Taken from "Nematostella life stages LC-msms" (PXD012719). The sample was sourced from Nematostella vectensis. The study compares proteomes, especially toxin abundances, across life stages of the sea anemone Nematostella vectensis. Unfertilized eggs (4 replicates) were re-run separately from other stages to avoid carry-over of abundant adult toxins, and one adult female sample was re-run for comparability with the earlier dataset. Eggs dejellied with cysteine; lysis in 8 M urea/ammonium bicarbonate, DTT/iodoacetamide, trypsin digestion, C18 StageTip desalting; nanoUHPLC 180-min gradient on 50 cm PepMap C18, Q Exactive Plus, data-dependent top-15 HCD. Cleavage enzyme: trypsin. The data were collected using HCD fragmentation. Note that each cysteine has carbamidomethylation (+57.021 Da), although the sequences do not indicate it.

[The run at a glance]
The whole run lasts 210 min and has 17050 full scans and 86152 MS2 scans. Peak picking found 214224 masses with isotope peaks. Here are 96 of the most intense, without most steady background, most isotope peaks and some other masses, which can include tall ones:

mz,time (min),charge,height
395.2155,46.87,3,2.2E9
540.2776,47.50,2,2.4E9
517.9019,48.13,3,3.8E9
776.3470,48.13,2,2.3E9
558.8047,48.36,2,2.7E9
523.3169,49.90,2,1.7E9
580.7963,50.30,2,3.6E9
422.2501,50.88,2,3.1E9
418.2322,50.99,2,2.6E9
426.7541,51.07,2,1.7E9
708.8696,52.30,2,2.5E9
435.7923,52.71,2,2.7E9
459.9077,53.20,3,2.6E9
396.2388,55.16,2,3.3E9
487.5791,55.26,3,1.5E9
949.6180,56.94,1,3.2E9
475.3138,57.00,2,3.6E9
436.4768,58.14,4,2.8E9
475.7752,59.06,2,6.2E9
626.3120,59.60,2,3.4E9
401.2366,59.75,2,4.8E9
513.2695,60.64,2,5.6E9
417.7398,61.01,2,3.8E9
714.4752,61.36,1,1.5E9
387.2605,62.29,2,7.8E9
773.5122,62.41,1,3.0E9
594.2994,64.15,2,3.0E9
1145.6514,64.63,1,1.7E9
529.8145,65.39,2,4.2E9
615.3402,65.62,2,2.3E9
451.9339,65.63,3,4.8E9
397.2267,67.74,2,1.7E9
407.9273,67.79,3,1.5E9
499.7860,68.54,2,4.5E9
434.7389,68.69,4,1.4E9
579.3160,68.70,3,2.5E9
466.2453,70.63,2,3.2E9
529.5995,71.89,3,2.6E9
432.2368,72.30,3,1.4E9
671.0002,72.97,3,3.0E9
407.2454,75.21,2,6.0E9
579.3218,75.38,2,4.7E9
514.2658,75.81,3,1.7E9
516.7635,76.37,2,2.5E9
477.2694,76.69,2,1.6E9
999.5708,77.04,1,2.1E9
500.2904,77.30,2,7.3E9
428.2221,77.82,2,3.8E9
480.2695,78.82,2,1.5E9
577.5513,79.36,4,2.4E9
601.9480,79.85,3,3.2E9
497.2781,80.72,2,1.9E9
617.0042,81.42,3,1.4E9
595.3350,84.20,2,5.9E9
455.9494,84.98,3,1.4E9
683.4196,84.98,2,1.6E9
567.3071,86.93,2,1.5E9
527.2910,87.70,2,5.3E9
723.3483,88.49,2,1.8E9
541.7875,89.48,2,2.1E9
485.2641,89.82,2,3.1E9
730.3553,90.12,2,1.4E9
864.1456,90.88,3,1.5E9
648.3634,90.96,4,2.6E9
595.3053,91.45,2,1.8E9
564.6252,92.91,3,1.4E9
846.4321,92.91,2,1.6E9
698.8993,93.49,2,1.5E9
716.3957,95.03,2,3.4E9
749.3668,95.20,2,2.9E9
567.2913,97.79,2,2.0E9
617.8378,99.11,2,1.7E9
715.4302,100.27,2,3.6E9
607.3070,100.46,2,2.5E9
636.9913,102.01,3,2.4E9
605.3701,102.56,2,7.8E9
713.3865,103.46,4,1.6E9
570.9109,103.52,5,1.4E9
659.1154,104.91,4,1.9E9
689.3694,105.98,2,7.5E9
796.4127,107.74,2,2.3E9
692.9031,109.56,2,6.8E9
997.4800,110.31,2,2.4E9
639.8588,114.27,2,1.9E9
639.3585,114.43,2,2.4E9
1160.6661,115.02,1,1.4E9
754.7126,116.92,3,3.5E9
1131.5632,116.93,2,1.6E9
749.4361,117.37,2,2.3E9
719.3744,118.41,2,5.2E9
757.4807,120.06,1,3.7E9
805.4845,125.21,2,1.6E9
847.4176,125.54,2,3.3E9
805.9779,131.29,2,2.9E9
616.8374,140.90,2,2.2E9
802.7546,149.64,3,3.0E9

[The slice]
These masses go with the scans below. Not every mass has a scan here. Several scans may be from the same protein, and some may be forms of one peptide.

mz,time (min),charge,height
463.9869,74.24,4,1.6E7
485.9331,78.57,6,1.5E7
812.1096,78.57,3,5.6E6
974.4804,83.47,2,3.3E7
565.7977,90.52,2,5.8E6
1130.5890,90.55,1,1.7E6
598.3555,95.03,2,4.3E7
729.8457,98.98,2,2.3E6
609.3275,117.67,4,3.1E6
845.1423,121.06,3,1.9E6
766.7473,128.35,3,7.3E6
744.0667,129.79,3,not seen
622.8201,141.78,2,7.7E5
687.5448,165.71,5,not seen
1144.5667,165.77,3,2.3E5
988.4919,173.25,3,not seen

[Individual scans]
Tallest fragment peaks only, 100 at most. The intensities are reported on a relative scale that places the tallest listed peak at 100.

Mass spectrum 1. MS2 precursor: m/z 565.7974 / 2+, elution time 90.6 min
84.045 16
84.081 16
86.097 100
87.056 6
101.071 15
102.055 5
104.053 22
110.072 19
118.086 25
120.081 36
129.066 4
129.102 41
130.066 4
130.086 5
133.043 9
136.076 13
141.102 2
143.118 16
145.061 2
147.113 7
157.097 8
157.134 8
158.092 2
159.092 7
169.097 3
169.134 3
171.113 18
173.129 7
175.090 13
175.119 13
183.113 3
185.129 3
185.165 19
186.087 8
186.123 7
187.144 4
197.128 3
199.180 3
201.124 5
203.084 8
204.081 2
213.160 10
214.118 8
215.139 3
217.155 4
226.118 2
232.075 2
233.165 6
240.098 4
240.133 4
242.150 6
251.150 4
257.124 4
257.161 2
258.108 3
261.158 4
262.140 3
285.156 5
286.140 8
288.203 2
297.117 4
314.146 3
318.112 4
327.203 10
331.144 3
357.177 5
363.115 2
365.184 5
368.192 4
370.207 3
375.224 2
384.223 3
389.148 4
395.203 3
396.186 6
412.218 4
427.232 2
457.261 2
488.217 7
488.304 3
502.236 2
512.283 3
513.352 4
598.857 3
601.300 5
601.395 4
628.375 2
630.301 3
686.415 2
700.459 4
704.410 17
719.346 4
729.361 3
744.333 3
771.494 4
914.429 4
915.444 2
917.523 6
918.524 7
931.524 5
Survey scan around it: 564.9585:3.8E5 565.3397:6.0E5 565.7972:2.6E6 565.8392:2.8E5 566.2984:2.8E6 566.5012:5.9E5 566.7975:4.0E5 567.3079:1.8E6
Peak labels: y1 (118.09) | y2 (217.16) | b2 (171.11) | b3 (286.14) | b4 (357.18) | b5 (488.22) | b6 (601.30) | b7 (729.36) | y4-H2O (384.22) | a2 (143.12) | int(ADA) (258.11) | int(QGV) (285.16) | int(QQG) (314.15) | int(DAM) (318.11) | int(LQQ) (370.21) | int(ADAM) (389.15) | int(LQQG) (427.23) | imm. Q-NH3 (84.05) | imm. L/I (86.10) | imm. Q (101.07) | imm. M (104.05)
Likeliest peptide: VADAMLQQGVV (0.99)
Protein: Glutamate dehydrogenase (NEMVEDRAFT_v1g169502, A7SE06)

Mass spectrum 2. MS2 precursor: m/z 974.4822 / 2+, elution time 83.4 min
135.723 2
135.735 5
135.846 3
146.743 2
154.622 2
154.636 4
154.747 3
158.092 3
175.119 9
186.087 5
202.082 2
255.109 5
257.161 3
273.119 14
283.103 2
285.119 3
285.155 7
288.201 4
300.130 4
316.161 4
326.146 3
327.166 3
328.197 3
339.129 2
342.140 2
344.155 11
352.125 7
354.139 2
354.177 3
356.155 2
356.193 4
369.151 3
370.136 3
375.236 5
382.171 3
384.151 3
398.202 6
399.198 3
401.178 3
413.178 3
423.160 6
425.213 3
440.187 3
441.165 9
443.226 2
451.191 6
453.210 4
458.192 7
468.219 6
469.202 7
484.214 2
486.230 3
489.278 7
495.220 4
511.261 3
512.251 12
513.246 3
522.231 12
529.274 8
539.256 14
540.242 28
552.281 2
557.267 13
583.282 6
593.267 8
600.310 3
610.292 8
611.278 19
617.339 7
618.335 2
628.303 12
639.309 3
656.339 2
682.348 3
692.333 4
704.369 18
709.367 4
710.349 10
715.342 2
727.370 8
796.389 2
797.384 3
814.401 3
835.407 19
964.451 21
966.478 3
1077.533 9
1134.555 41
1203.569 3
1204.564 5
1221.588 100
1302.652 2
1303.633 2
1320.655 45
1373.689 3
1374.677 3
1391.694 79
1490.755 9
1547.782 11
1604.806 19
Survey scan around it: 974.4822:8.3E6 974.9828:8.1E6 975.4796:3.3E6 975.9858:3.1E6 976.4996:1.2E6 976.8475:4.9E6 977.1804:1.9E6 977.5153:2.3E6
Peak labels: y1 (175.12) | y2 (288.20) | y3 (375.24) | y4 (489.28) | y5 (617.34) | y6 (704.37) | y7 (835.41) | y8 (964.45) | y9 (1077.53) | y10 (1134.56) | y11 (1221.59) | y12 (1320.66) | y13 (1391.69) | y14 (1490.76) | y15 (1547.78) | y16 (1604.81) | b3 (273.12) | b4 (344.16) | b5 (401.18) | b7 (557.27) | b8 (628.30) | b9 (727.37) | b10 (814.40) | y1-NH3 (158.09) | y5-NH3 (600.31) | y11-H2O (1203.57) | y11-NH3 (1204.56) | y12-H2O (1302.65) | y12-NH3 (1303.63) | y13-H2O (1373.69) | y13-NH3 (1374.68) | b3-H2O (255.11) | b4-H2O (326.15) | b5-NH3 (384.15) | b6-H2O (440.19) | b7-H2O (539.26) | b7-NH3 (540.24) | b8-H2O (610.29) | b8-NH3 (611.28) | b9-H2O (709.37) | b9-NH3 (710.35) | b10-H2O (796.39) | b10-NH3 (797.38) | a4 (316.16) | a7 (529.27) | int(NA) (186.09) | int(SN) (202.08) | int(AGGV) (285.16) | int(NAGG) (300.13) | int(QNSL) (443.23)
Likeliest peptide: ASNAGGVAVSGLEMSQNSLR (0.99)
Protein: Glutamate dehydrogenase (NEMVEDRAFT_v1g169502, A7SE06)

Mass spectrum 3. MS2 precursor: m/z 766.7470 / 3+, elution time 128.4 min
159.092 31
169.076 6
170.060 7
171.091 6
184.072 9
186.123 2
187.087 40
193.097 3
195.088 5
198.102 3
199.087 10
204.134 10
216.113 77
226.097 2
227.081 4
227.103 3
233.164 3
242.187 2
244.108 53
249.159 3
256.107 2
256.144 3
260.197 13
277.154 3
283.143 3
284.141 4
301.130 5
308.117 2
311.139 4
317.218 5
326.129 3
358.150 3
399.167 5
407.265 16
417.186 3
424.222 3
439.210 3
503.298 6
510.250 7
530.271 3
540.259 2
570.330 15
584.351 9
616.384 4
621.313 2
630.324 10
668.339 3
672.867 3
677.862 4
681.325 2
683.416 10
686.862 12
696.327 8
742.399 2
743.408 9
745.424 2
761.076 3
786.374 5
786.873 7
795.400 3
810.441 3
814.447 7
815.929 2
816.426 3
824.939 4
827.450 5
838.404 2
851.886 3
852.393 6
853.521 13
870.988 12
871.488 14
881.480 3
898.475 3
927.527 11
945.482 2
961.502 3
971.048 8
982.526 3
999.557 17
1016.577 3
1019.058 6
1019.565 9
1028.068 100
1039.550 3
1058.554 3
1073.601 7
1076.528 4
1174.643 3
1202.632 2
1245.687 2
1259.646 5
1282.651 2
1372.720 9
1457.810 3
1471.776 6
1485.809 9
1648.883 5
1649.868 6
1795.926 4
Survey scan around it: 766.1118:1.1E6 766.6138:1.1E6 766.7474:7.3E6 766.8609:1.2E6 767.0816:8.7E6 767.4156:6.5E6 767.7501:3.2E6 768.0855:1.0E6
Peak labels: y2 (260.20) | y3 (407.27) | y3 2+ (204.13) | y4 (570.33) | y5 (683.42) | y7 (853.52) | y8 (1016.58) | y9 (1073.60) | y10 (1174.64) | y11 (1245.69) | y13 (1471.78) | y14 2+ (814.45) | y15 2+ (870.99) | y16 2+ (927.53) | y17 2+ (971.05) | y18 2+ (999.56) | y19 2+ (1028.07) | b2 (244.11) | b3 (301.13) | b4 (358.15) | b8 (827.45) | b13 (1282.65) | y2-H2O (242.19) | y4-NH3 2+ (277.15) | y19-H2O 2+ (1019.06) | y19-NH3 2+ (1019.57) | b2-H2O (226.10) | b6-H2O (540.26) | a2 (216.11) | parent-NH3 3+ (761.08) | int(PE) (227.10) | int(YF-CO) (283.14) | int(YF) (311.14) | int(LYF) (424.22) | imm. W (159.09) | y15 2+ isotope (871.49)
Likeliest peptide: GWGGSLLRPEATGYGLLYFIK (0.99)
Protein: Glutamate dehydrogenase (NEMVEDRAFT_v1g169502, A7SE06)

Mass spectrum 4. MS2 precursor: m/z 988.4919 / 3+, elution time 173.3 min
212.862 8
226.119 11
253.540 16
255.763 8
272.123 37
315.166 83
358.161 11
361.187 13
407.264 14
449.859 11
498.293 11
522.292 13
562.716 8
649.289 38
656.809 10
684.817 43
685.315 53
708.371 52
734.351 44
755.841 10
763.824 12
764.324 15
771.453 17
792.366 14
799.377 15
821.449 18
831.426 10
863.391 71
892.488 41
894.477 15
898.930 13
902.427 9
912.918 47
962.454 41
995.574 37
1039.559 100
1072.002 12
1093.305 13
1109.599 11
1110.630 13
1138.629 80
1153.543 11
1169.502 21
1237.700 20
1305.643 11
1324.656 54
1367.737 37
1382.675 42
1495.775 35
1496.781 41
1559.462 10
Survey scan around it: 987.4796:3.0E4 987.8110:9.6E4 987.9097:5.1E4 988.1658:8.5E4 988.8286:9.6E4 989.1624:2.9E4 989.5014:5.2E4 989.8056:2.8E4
Peak labels: y3 (407.26) | y4 (522.29) | y5 (708.37) | y6 (821.45) | y7 (892.49) | y8 (1039.56) | y9 (1138.63) | y10 (1237.70) | y12 (1495.78) | y22 2+ (1324.66) | b3 (315.17) | b10 (1169.50) | b11 2+ (649.29) | b12 2+ (684.82) | b13 2+ (734.35) | b15 2+ (863.39) | b16 2+ (912.92) | b17 2+ (962.45) | int(PQ) (226.12) | int(VEE) (358.16) | b12 2+ isotope (685.32) | y12 isotope (1496.78)
Likeliest peptide: AKDPQESEFHQAVEEVVFAIWDFLK selected as M+1 (0.99)
Protein: Glutamate dehydrogenase (NEMVEDRAFT_v1g169502, A7SE06)

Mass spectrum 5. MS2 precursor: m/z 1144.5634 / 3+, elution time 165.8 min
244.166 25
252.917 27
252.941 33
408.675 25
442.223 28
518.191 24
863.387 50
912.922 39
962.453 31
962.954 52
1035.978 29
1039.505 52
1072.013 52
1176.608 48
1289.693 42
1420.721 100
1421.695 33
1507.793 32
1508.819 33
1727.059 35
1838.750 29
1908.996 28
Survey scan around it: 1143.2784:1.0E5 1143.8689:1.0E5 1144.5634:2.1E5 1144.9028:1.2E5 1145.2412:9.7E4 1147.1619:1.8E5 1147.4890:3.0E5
Peak labels: y2 (244.17) | y9 (1176.61) | y10 (1289.69) | y12 (1507.79) | b15 2+ (863.39) | b16 2+ (912.92) | b17 2+ (962.45) | b18 2+ (1035.98) | b17 2+ isotope (962.95)
Likeliest peptide: AKDPQESEFHQAVEEVVFAIWDFLKENPK selected as M+1 (0.90)
Protein: Glutamate dehydrogenase (NEMVEDRAFT_v1g169502, A7SE06)

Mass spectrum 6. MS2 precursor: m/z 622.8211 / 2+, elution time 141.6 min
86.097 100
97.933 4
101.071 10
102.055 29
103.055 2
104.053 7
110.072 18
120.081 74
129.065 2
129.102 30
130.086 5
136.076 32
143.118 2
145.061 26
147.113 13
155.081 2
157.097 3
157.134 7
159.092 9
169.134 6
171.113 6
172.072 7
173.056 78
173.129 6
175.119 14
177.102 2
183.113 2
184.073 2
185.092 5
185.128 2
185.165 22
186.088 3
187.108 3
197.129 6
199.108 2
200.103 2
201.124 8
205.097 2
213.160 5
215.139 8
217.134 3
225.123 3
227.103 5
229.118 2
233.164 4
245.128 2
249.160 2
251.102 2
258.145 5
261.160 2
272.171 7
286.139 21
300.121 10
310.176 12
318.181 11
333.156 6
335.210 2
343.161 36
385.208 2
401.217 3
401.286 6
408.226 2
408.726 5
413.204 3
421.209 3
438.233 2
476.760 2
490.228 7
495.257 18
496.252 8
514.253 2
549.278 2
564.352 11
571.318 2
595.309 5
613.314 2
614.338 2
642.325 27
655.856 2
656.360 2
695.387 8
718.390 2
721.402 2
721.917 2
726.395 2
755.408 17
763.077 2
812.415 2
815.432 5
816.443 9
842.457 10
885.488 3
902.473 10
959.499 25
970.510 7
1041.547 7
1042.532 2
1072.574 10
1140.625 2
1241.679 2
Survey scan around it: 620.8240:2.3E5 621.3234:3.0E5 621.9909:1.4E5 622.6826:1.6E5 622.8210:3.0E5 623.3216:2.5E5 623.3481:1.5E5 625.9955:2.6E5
Peak labels: y1 (147.11) | y2 (310.18) | y3 (438.23) | y4 (495.26) | y5 (642.33) | y6 (755.41) | y7 (902.47) | y8 (959.50) | y9 (1072.57) | b1 (173.06) | b2 (286.14) | b3 (343.16) | b4 (490.23) | y1-H2O (129.10) | y1-NH3 (130.09) | y3-NH3 (421.21) | a1 (145.06) | a2 (258.15) | int(IG-CO) (143.12) | int(IG) (171.11) | int(GF-CO) (177.10) | int(GQ) (186.09) | int(GF) (205.10) | int(FL-CO) (233.16) | int(FL) (261.16) | int(IGF) (318.18) | int(FGQ) (333.16) | int(FLF) (408.23) | imm. L/I (86.10) | imm. Q (101.07) | imm. E (102.06) | imm. F (120.08) | imm. Y (136.08)
Likeliest peptide: (+43.01)-EIGFLFGQYK (0.90)
Protein: Glutamate dehydrogenase (NEMVEDRAFT_v1g169502, A7SE06)

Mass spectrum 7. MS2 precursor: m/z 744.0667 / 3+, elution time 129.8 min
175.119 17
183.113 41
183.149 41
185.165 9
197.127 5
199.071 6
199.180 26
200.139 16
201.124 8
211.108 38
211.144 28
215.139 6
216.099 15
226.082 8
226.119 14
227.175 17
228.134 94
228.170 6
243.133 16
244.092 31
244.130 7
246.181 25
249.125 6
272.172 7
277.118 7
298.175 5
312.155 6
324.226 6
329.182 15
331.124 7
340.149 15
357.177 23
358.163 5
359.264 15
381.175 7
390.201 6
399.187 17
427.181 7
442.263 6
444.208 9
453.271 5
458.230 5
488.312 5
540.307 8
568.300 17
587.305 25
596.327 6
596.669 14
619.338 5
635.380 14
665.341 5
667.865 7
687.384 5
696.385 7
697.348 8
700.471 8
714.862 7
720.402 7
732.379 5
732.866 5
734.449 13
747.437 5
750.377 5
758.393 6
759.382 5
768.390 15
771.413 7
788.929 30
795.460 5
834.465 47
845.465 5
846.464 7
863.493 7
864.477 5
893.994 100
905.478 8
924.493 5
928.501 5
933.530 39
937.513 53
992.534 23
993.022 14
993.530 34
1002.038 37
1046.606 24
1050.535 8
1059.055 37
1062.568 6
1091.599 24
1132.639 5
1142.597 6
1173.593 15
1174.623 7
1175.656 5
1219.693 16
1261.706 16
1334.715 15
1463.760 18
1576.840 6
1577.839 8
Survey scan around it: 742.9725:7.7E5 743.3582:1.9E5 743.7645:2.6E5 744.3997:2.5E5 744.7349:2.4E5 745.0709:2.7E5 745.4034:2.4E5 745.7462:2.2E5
Peak labels: y2 (246.18) | y3 (359.26) | y4 (488.31) | y5 (635.38) | y6 (734.45) | y7 (863.49) | y8 (992.53) | y9 (1091.60) | y10 (1219.69) | y11 (1334.72) | y11 2+ (667.87) | y12 (1463.76) | y12 2+ (732.38) | y13 (1576.84) | y13 2+ (788.93) | y14 2+ (845.47) | y15 2+ (893.99) | y16 2+ (937.51) | y17 2+ (1002.04) | y18 2+ (1059.06) | b2 (228.13) | b3 (357.18) | b4 (444.21) | b17 2+ (993.02) | y2-H2O (228.17) | y7-NH3 (846.46) | y16-H2O 2+ (928.50) | y17-NH3 2+ (993.53) | y18-NH3 2+ (1050.54) | b2-NH3 (211.11) | b3-NH3 (340.15) | b4-NH3 (427.18) | a2 (200.14) | a3 (329.18) | int(PI-CO) (183.15) | int(IL-CO) (199.18) | int(PI) (211.14) | int(LE-CO) (215.14) | int(NE-CO) (216.10) | int(NE-H2O) (226.08) | int(IL) (227.18) | int(LE) (243.13) | int(NE) (244.09) | int(DK) (244.13) | int(FE-CO) (249.13) | int(FE) (277.12) | int(SPI) (298.18) | int(PIL) (324.23) | int(NES) (331.12) | int(LED) (358.16) | int(FEL) (390.20) | int(PILE) (453.27) | int(PILED) (568.30) | y13 isotope (1577.84)
Likeliest peptide: LNESPILEDKVEEVFELVK (0.99)
Protein: Pre-mRNA-processing factor 39 (NEMVEDRAFT_v1g11203, A7SSQ6)

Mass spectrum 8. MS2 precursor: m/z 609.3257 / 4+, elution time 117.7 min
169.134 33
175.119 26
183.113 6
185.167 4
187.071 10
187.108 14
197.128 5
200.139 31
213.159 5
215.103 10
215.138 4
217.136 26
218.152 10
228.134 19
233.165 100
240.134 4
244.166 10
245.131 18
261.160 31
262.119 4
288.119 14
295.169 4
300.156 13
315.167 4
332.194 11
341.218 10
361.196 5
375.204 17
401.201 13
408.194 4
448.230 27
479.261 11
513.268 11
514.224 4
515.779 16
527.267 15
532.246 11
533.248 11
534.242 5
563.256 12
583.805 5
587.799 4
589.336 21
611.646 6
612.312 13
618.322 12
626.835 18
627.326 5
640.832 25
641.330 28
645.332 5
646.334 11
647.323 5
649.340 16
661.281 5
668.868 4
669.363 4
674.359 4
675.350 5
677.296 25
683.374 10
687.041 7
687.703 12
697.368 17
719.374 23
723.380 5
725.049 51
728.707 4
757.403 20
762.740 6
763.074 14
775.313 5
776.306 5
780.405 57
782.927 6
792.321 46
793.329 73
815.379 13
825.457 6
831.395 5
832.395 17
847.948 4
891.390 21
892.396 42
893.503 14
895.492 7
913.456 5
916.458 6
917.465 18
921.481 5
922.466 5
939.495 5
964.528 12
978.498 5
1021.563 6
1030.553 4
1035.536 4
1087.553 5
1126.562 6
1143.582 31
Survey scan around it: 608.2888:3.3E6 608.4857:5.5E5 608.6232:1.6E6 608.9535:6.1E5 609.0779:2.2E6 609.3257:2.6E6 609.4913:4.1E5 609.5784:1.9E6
Peak labels: no assignments
Likeliest peptide: none found

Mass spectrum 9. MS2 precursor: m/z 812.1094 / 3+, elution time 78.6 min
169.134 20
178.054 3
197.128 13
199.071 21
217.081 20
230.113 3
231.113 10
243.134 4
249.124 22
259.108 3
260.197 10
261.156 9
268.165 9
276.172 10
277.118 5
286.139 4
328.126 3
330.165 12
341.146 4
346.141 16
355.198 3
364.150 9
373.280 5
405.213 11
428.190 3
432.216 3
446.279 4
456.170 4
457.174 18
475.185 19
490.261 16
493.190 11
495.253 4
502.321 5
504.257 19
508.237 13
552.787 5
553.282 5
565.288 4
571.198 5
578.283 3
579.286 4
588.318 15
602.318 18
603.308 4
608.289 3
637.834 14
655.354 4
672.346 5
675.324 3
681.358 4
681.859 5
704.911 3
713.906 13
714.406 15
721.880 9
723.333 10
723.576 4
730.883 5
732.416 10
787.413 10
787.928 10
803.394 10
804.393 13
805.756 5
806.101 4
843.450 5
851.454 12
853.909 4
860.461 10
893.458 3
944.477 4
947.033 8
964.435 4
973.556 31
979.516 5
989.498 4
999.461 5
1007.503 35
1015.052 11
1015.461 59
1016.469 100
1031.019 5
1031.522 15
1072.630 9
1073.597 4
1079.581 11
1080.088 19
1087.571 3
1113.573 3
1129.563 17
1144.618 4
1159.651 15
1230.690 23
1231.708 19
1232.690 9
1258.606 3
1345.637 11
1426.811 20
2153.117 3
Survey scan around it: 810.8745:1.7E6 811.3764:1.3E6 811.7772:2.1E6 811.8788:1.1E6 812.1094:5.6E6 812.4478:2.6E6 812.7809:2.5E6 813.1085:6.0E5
Peak labels: y2 (260.20) | y3 (373.28) | y4 (502.32) | y6 (732.42) | y7 (860.46) | y8 (973.56) | y9 (1072.63) | y10 (1159.65) | y11 (1230.69) | y13 (1426.81) | y13 2+ (713.91) | y18 2+ (1015.05) | y19 2+ (1079.58) | b2 (276.17) | b3 (405.21) | b5 (655.35) | b8 (1007.50) | b8 2+ (504.26) | b9 2+ (552.79) | b10 2+ (602.32) | b11 2+ (637.83) | b12 2+ (681.36) | b13 2+ (730.88) | b14 2+ (787.41) | b15 2+ (851.45) | b18 2+ (1031.02) | b19 2+ (1087.57) | y6-H2O (714.41) | y7-NH3 (843.45) | y13-H2O 2+ (704.91) | b8-H2O (989.50) | b8-H2O 2+ (495.25) | b12-H2O 2+ (672.35) | b13-H2O 2+ (721.88) | b16-NH3 2+ (893.46) | parent-NH3 3+ (806.10) | int(PVA) (268.17) | int(PVAS) (355.20) | b12 2+ isotope (681.86) | b18 2+ isotope (1031.52) | y19 2+ isotope (1080.09)
Likeliest peptide: FKEHINTHPVASVLQTEELLK selected as M+1 (0.99)
Protein: Pre-mRNA-processing factor 39 (NEMVEDRAFT_v1g11203, A7SSQ6)

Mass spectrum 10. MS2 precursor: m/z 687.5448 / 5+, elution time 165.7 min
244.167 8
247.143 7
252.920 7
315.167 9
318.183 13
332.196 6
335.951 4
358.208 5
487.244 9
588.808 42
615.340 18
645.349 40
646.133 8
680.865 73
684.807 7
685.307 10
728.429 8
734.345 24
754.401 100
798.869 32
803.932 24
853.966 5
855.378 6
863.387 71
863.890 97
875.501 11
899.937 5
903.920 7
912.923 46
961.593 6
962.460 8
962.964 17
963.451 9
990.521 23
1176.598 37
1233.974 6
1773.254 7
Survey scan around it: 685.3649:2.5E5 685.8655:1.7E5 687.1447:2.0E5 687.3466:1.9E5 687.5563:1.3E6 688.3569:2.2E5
Peak labels: y2 (244.17) | y3 (358.21) | y4 (487.24) | y5 (615.34) | y6 (728.43) | y7 (875.50) | y8 (990.52) | y9 (1176.60) | y9 2+ (588.81) | y10 2+ (645.35) | y11 2+ (680.87) | y12 2+ (754.40) | y13 2+ (803.93) | b3 (315.17) | b12 2+ (684.81) | b13 2+ (734.35) | b14 2+ (798.87) | b15 2+ (863.39) | b16 2+ (912.92) | b17 2+ (962.46) | b16-H2O 2+ (903.92) | int(VF) (247.14) | int(VFA) (318.18) | int(FAI) (332.20) | b12 2+ isotope (685.31) | b15 2+ isotope (863.89) | b17 2+ isotope (962.96)
Likeliest peptide: AKDPQESEFHQAVEEVVFAIWDFLKENPK selected as M+3 (0.99)
Protein: Glutamate dehydrogenase (NEMVEDRAFT_v1g169502, A7SE06)

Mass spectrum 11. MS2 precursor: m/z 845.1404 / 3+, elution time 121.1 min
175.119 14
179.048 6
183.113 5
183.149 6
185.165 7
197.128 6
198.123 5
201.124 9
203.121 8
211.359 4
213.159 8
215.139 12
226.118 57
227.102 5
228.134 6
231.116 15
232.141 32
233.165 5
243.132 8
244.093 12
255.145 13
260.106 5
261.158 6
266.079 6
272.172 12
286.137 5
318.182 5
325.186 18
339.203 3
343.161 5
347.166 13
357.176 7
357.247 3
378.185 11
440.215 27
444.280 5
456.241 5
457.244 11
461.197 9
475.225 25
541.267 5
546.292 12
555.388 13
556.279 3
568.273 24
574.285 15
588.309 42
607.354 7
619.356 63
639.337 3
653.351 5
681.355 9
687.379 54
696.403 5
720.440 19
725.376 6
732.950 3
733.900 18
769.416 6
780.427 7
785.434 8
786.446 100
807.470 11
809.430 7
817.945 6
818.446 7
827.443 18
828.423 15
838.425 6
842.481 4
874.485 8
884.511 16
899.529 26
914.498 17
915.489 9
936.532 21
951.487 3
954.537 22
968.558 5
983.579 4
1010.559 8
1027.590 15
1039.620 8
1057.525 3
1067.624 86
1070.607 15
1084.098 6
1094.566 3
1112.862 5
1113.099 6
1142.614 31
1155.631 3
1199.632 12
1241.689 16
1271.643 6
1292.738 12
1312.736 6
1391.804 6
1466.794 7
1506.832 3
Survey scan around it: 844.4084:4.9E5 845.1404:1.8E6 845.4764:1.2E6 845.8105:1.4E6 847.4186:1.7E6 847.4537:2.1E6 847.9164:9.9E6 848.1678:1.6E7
Peak labels: y1 (175.12) | y2 (232.14) | y3 (347.17) | y4 (475.23) | y5 (588.31) | y6 (687.38) | y7 (786.45) | y8 (899.53) | y9 (1027.59) | y10 (1142.61) | y11 (1241.69) | y13 (1466.79) | y13 2+ (733.90) | b2 (213.16) | b6 (607.35) | b7 (720.44) | b8 (807.47) | b9 (954.54) | b10 (1067.62) | b12 (1292.74) | b13 (1391.80) | b13 2+ (696.40) | b14 (1506.83) | b15 2+ (817.95) | b16 2+ (874.49) | y7-NH3 (769.42) | y9-NH3 (1010.56) | b9-H2O (936.53) | b15-NH3 2+ (809.43) | a2 (185.17) | int(VT-H2O) (183.11) | int(PQ-CO) (198.12) | int(VT) (201.12) | int(PQ) (226.12) | int(QV) (228.13) | int(FL-CO) (233.17) | int(DQ) (244.09) | int(FL) (261.16) | int(PQV) (325.19) | int(LPQ) (339.20) | int(QVD) (343.16) | int(DQI) (357.18) | int(PQVD) (440.22) | int(VDQI) (456.24) | int(PQVDQ) (568.27) | int(PQVDQI) (681.36) | b15 2+ isotope (818.45)
Likeliest peptide: VLVTHGISFLPQVDQIVVLQDGR (0.99)
Protein: ABC-type glutathione-S-conjugate transporter (NEMVEDRAFT_v1g190171, A7SII0)

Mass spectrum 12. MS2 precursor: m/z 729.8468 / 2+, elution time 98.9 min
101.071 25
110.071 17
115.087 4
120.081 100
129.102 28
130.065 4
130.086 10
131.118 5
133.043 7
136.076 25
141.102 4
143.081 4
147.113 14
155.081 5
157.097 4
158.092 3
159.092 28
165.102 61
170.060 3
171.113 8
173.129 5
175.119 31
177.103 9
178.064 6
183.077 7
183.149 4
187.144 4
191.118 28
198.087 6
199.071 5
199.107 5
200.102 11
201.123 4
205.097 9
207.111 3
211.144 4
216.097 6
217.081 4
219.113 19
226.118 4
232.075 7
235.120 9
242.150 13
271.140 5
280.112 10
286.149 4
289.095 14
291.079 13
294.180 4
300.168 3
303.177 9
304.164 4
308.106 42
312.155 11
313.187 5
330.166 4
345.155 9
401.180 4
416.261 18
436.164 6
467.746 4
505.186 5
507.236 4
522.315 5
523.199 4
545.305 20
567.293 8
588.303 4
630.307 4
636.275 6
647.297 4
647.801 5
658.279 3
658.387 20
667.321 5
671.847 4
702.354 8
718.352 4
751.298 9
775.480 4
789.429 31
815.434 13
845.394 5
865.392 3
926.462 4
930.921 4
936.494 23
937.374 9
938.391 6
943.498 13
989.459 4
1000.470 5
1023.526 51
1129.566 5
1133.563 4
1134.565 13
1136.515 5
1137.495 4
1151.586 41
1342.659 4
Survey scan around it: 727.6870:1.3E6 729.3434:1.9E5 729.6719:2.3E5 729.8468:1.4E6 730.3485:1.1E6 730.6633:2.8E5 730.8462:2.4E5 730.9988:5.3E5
Peak labels: y1 (175.12) | y2 (303.18) | y3 (416.26) | y4 (545.31) | y5 (658.39) | y6 (789.43) | y7 (936.49) | y8 (1023.53) | y9 (1151.59) | b2 (308.11) | b3 (436.16) | b4 (523.20) | y1-NH3 (158.09) | y2-NH3 (286.15) | y9-NH3 (1134.57) | y9-H2O 2+ (567.29) | y10-NH3 2+ (647.80) | b4-H2O (505.19) | a2 (280.11) | int(QS-H2O) (198.09) | int(QS) (216.10) | int(LQ) (242.15) | int(CQ) (289.10) | imm. Q (101.07) | imm. F (120.08) | imm. C(cam) (133.04)
Likeliest peptide: FCQSFMLELQR (0.99)
Protein: Glutamate dehydrogenase (NEMVEDRAFT_v1g169502, A7SE06)

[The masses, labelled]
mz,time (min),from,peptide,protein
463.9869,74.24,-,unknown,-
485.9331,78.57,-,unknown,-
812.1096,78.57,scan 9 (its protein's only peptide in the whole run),FKEHINTHPVASVLQTEELLK selected as M+1,Pre-mRNA-processing factor 39 (A7SSQ6) (rests on one peptide)
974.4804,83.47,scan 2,ASNAGGVAVSGLEMSQNSLR,Glutamate dehydrogenase (A7SE06)
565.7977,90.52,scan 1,VADAMLQQGVV,Glutamate dehydrogenase (A7SE06)
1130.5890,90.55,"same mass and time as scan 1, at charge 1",VADAMLQQGVV,Glutamate dehydrogenase (A7SE06)
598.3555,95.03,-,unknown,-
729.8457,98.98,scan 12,FCQSFMLELQR,Glutamate dehydrogenase (A7SE06)
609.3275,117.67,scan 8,unknown,-
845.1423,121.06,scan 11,VLVTHGISFLPQVDQIVVLQDGR,ABC-type glutathione-S-conjugate transporter (A7SII0)
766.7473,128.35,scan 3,GWGGSLLRPEATGYGLLYFIK,Glutamate dehydrogenase (A7SE06)
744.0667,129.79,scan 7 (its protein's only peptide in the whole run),LNESPILEDKVEEVFELVK,Pre-mRNA-processing factor 39 (A7SSQ6) (rests on one peptide)
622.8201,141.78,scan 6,(+43.01)-EIGFLFGQYK,Glutamate dehydrogenase (A7SE06)
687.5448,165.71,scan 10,AKDPQESEFHQAVEEVVFAIWDFLKENPK selected as M+3,Glutamate dehydrogenase (A7SE06)
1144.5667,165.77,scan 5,AKDPQESEFHQAVEEVVFAIWDFLKENPK selected as M+1,Glutamate dehydrogenase (A7SE06)
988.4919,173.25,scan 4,AKDPQESEFHQAVEEVVFAIWDFLK selected as M+1,Glutamate dehydrogenase (A7SE06)

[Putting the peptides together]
- Scans 1, 2, 3, 4, 5, 6, 10 and 12: 7 peptides of Glutamate dehydrogenase (NEMVEDRAFT_v1g169502, A7SE06). These scans cover residues 17-45, 147-157, 176-185, 201-221, 372-391 and 439-449 of its 449 residues.
- Scans 7 and 9: 2 peptides of Pre-mRNA-processing factor 39 (NEMVEDRAFT_v1g11203, A7SSQ6). These scans cover residues 164-184 and 442-460 of its 502 residues.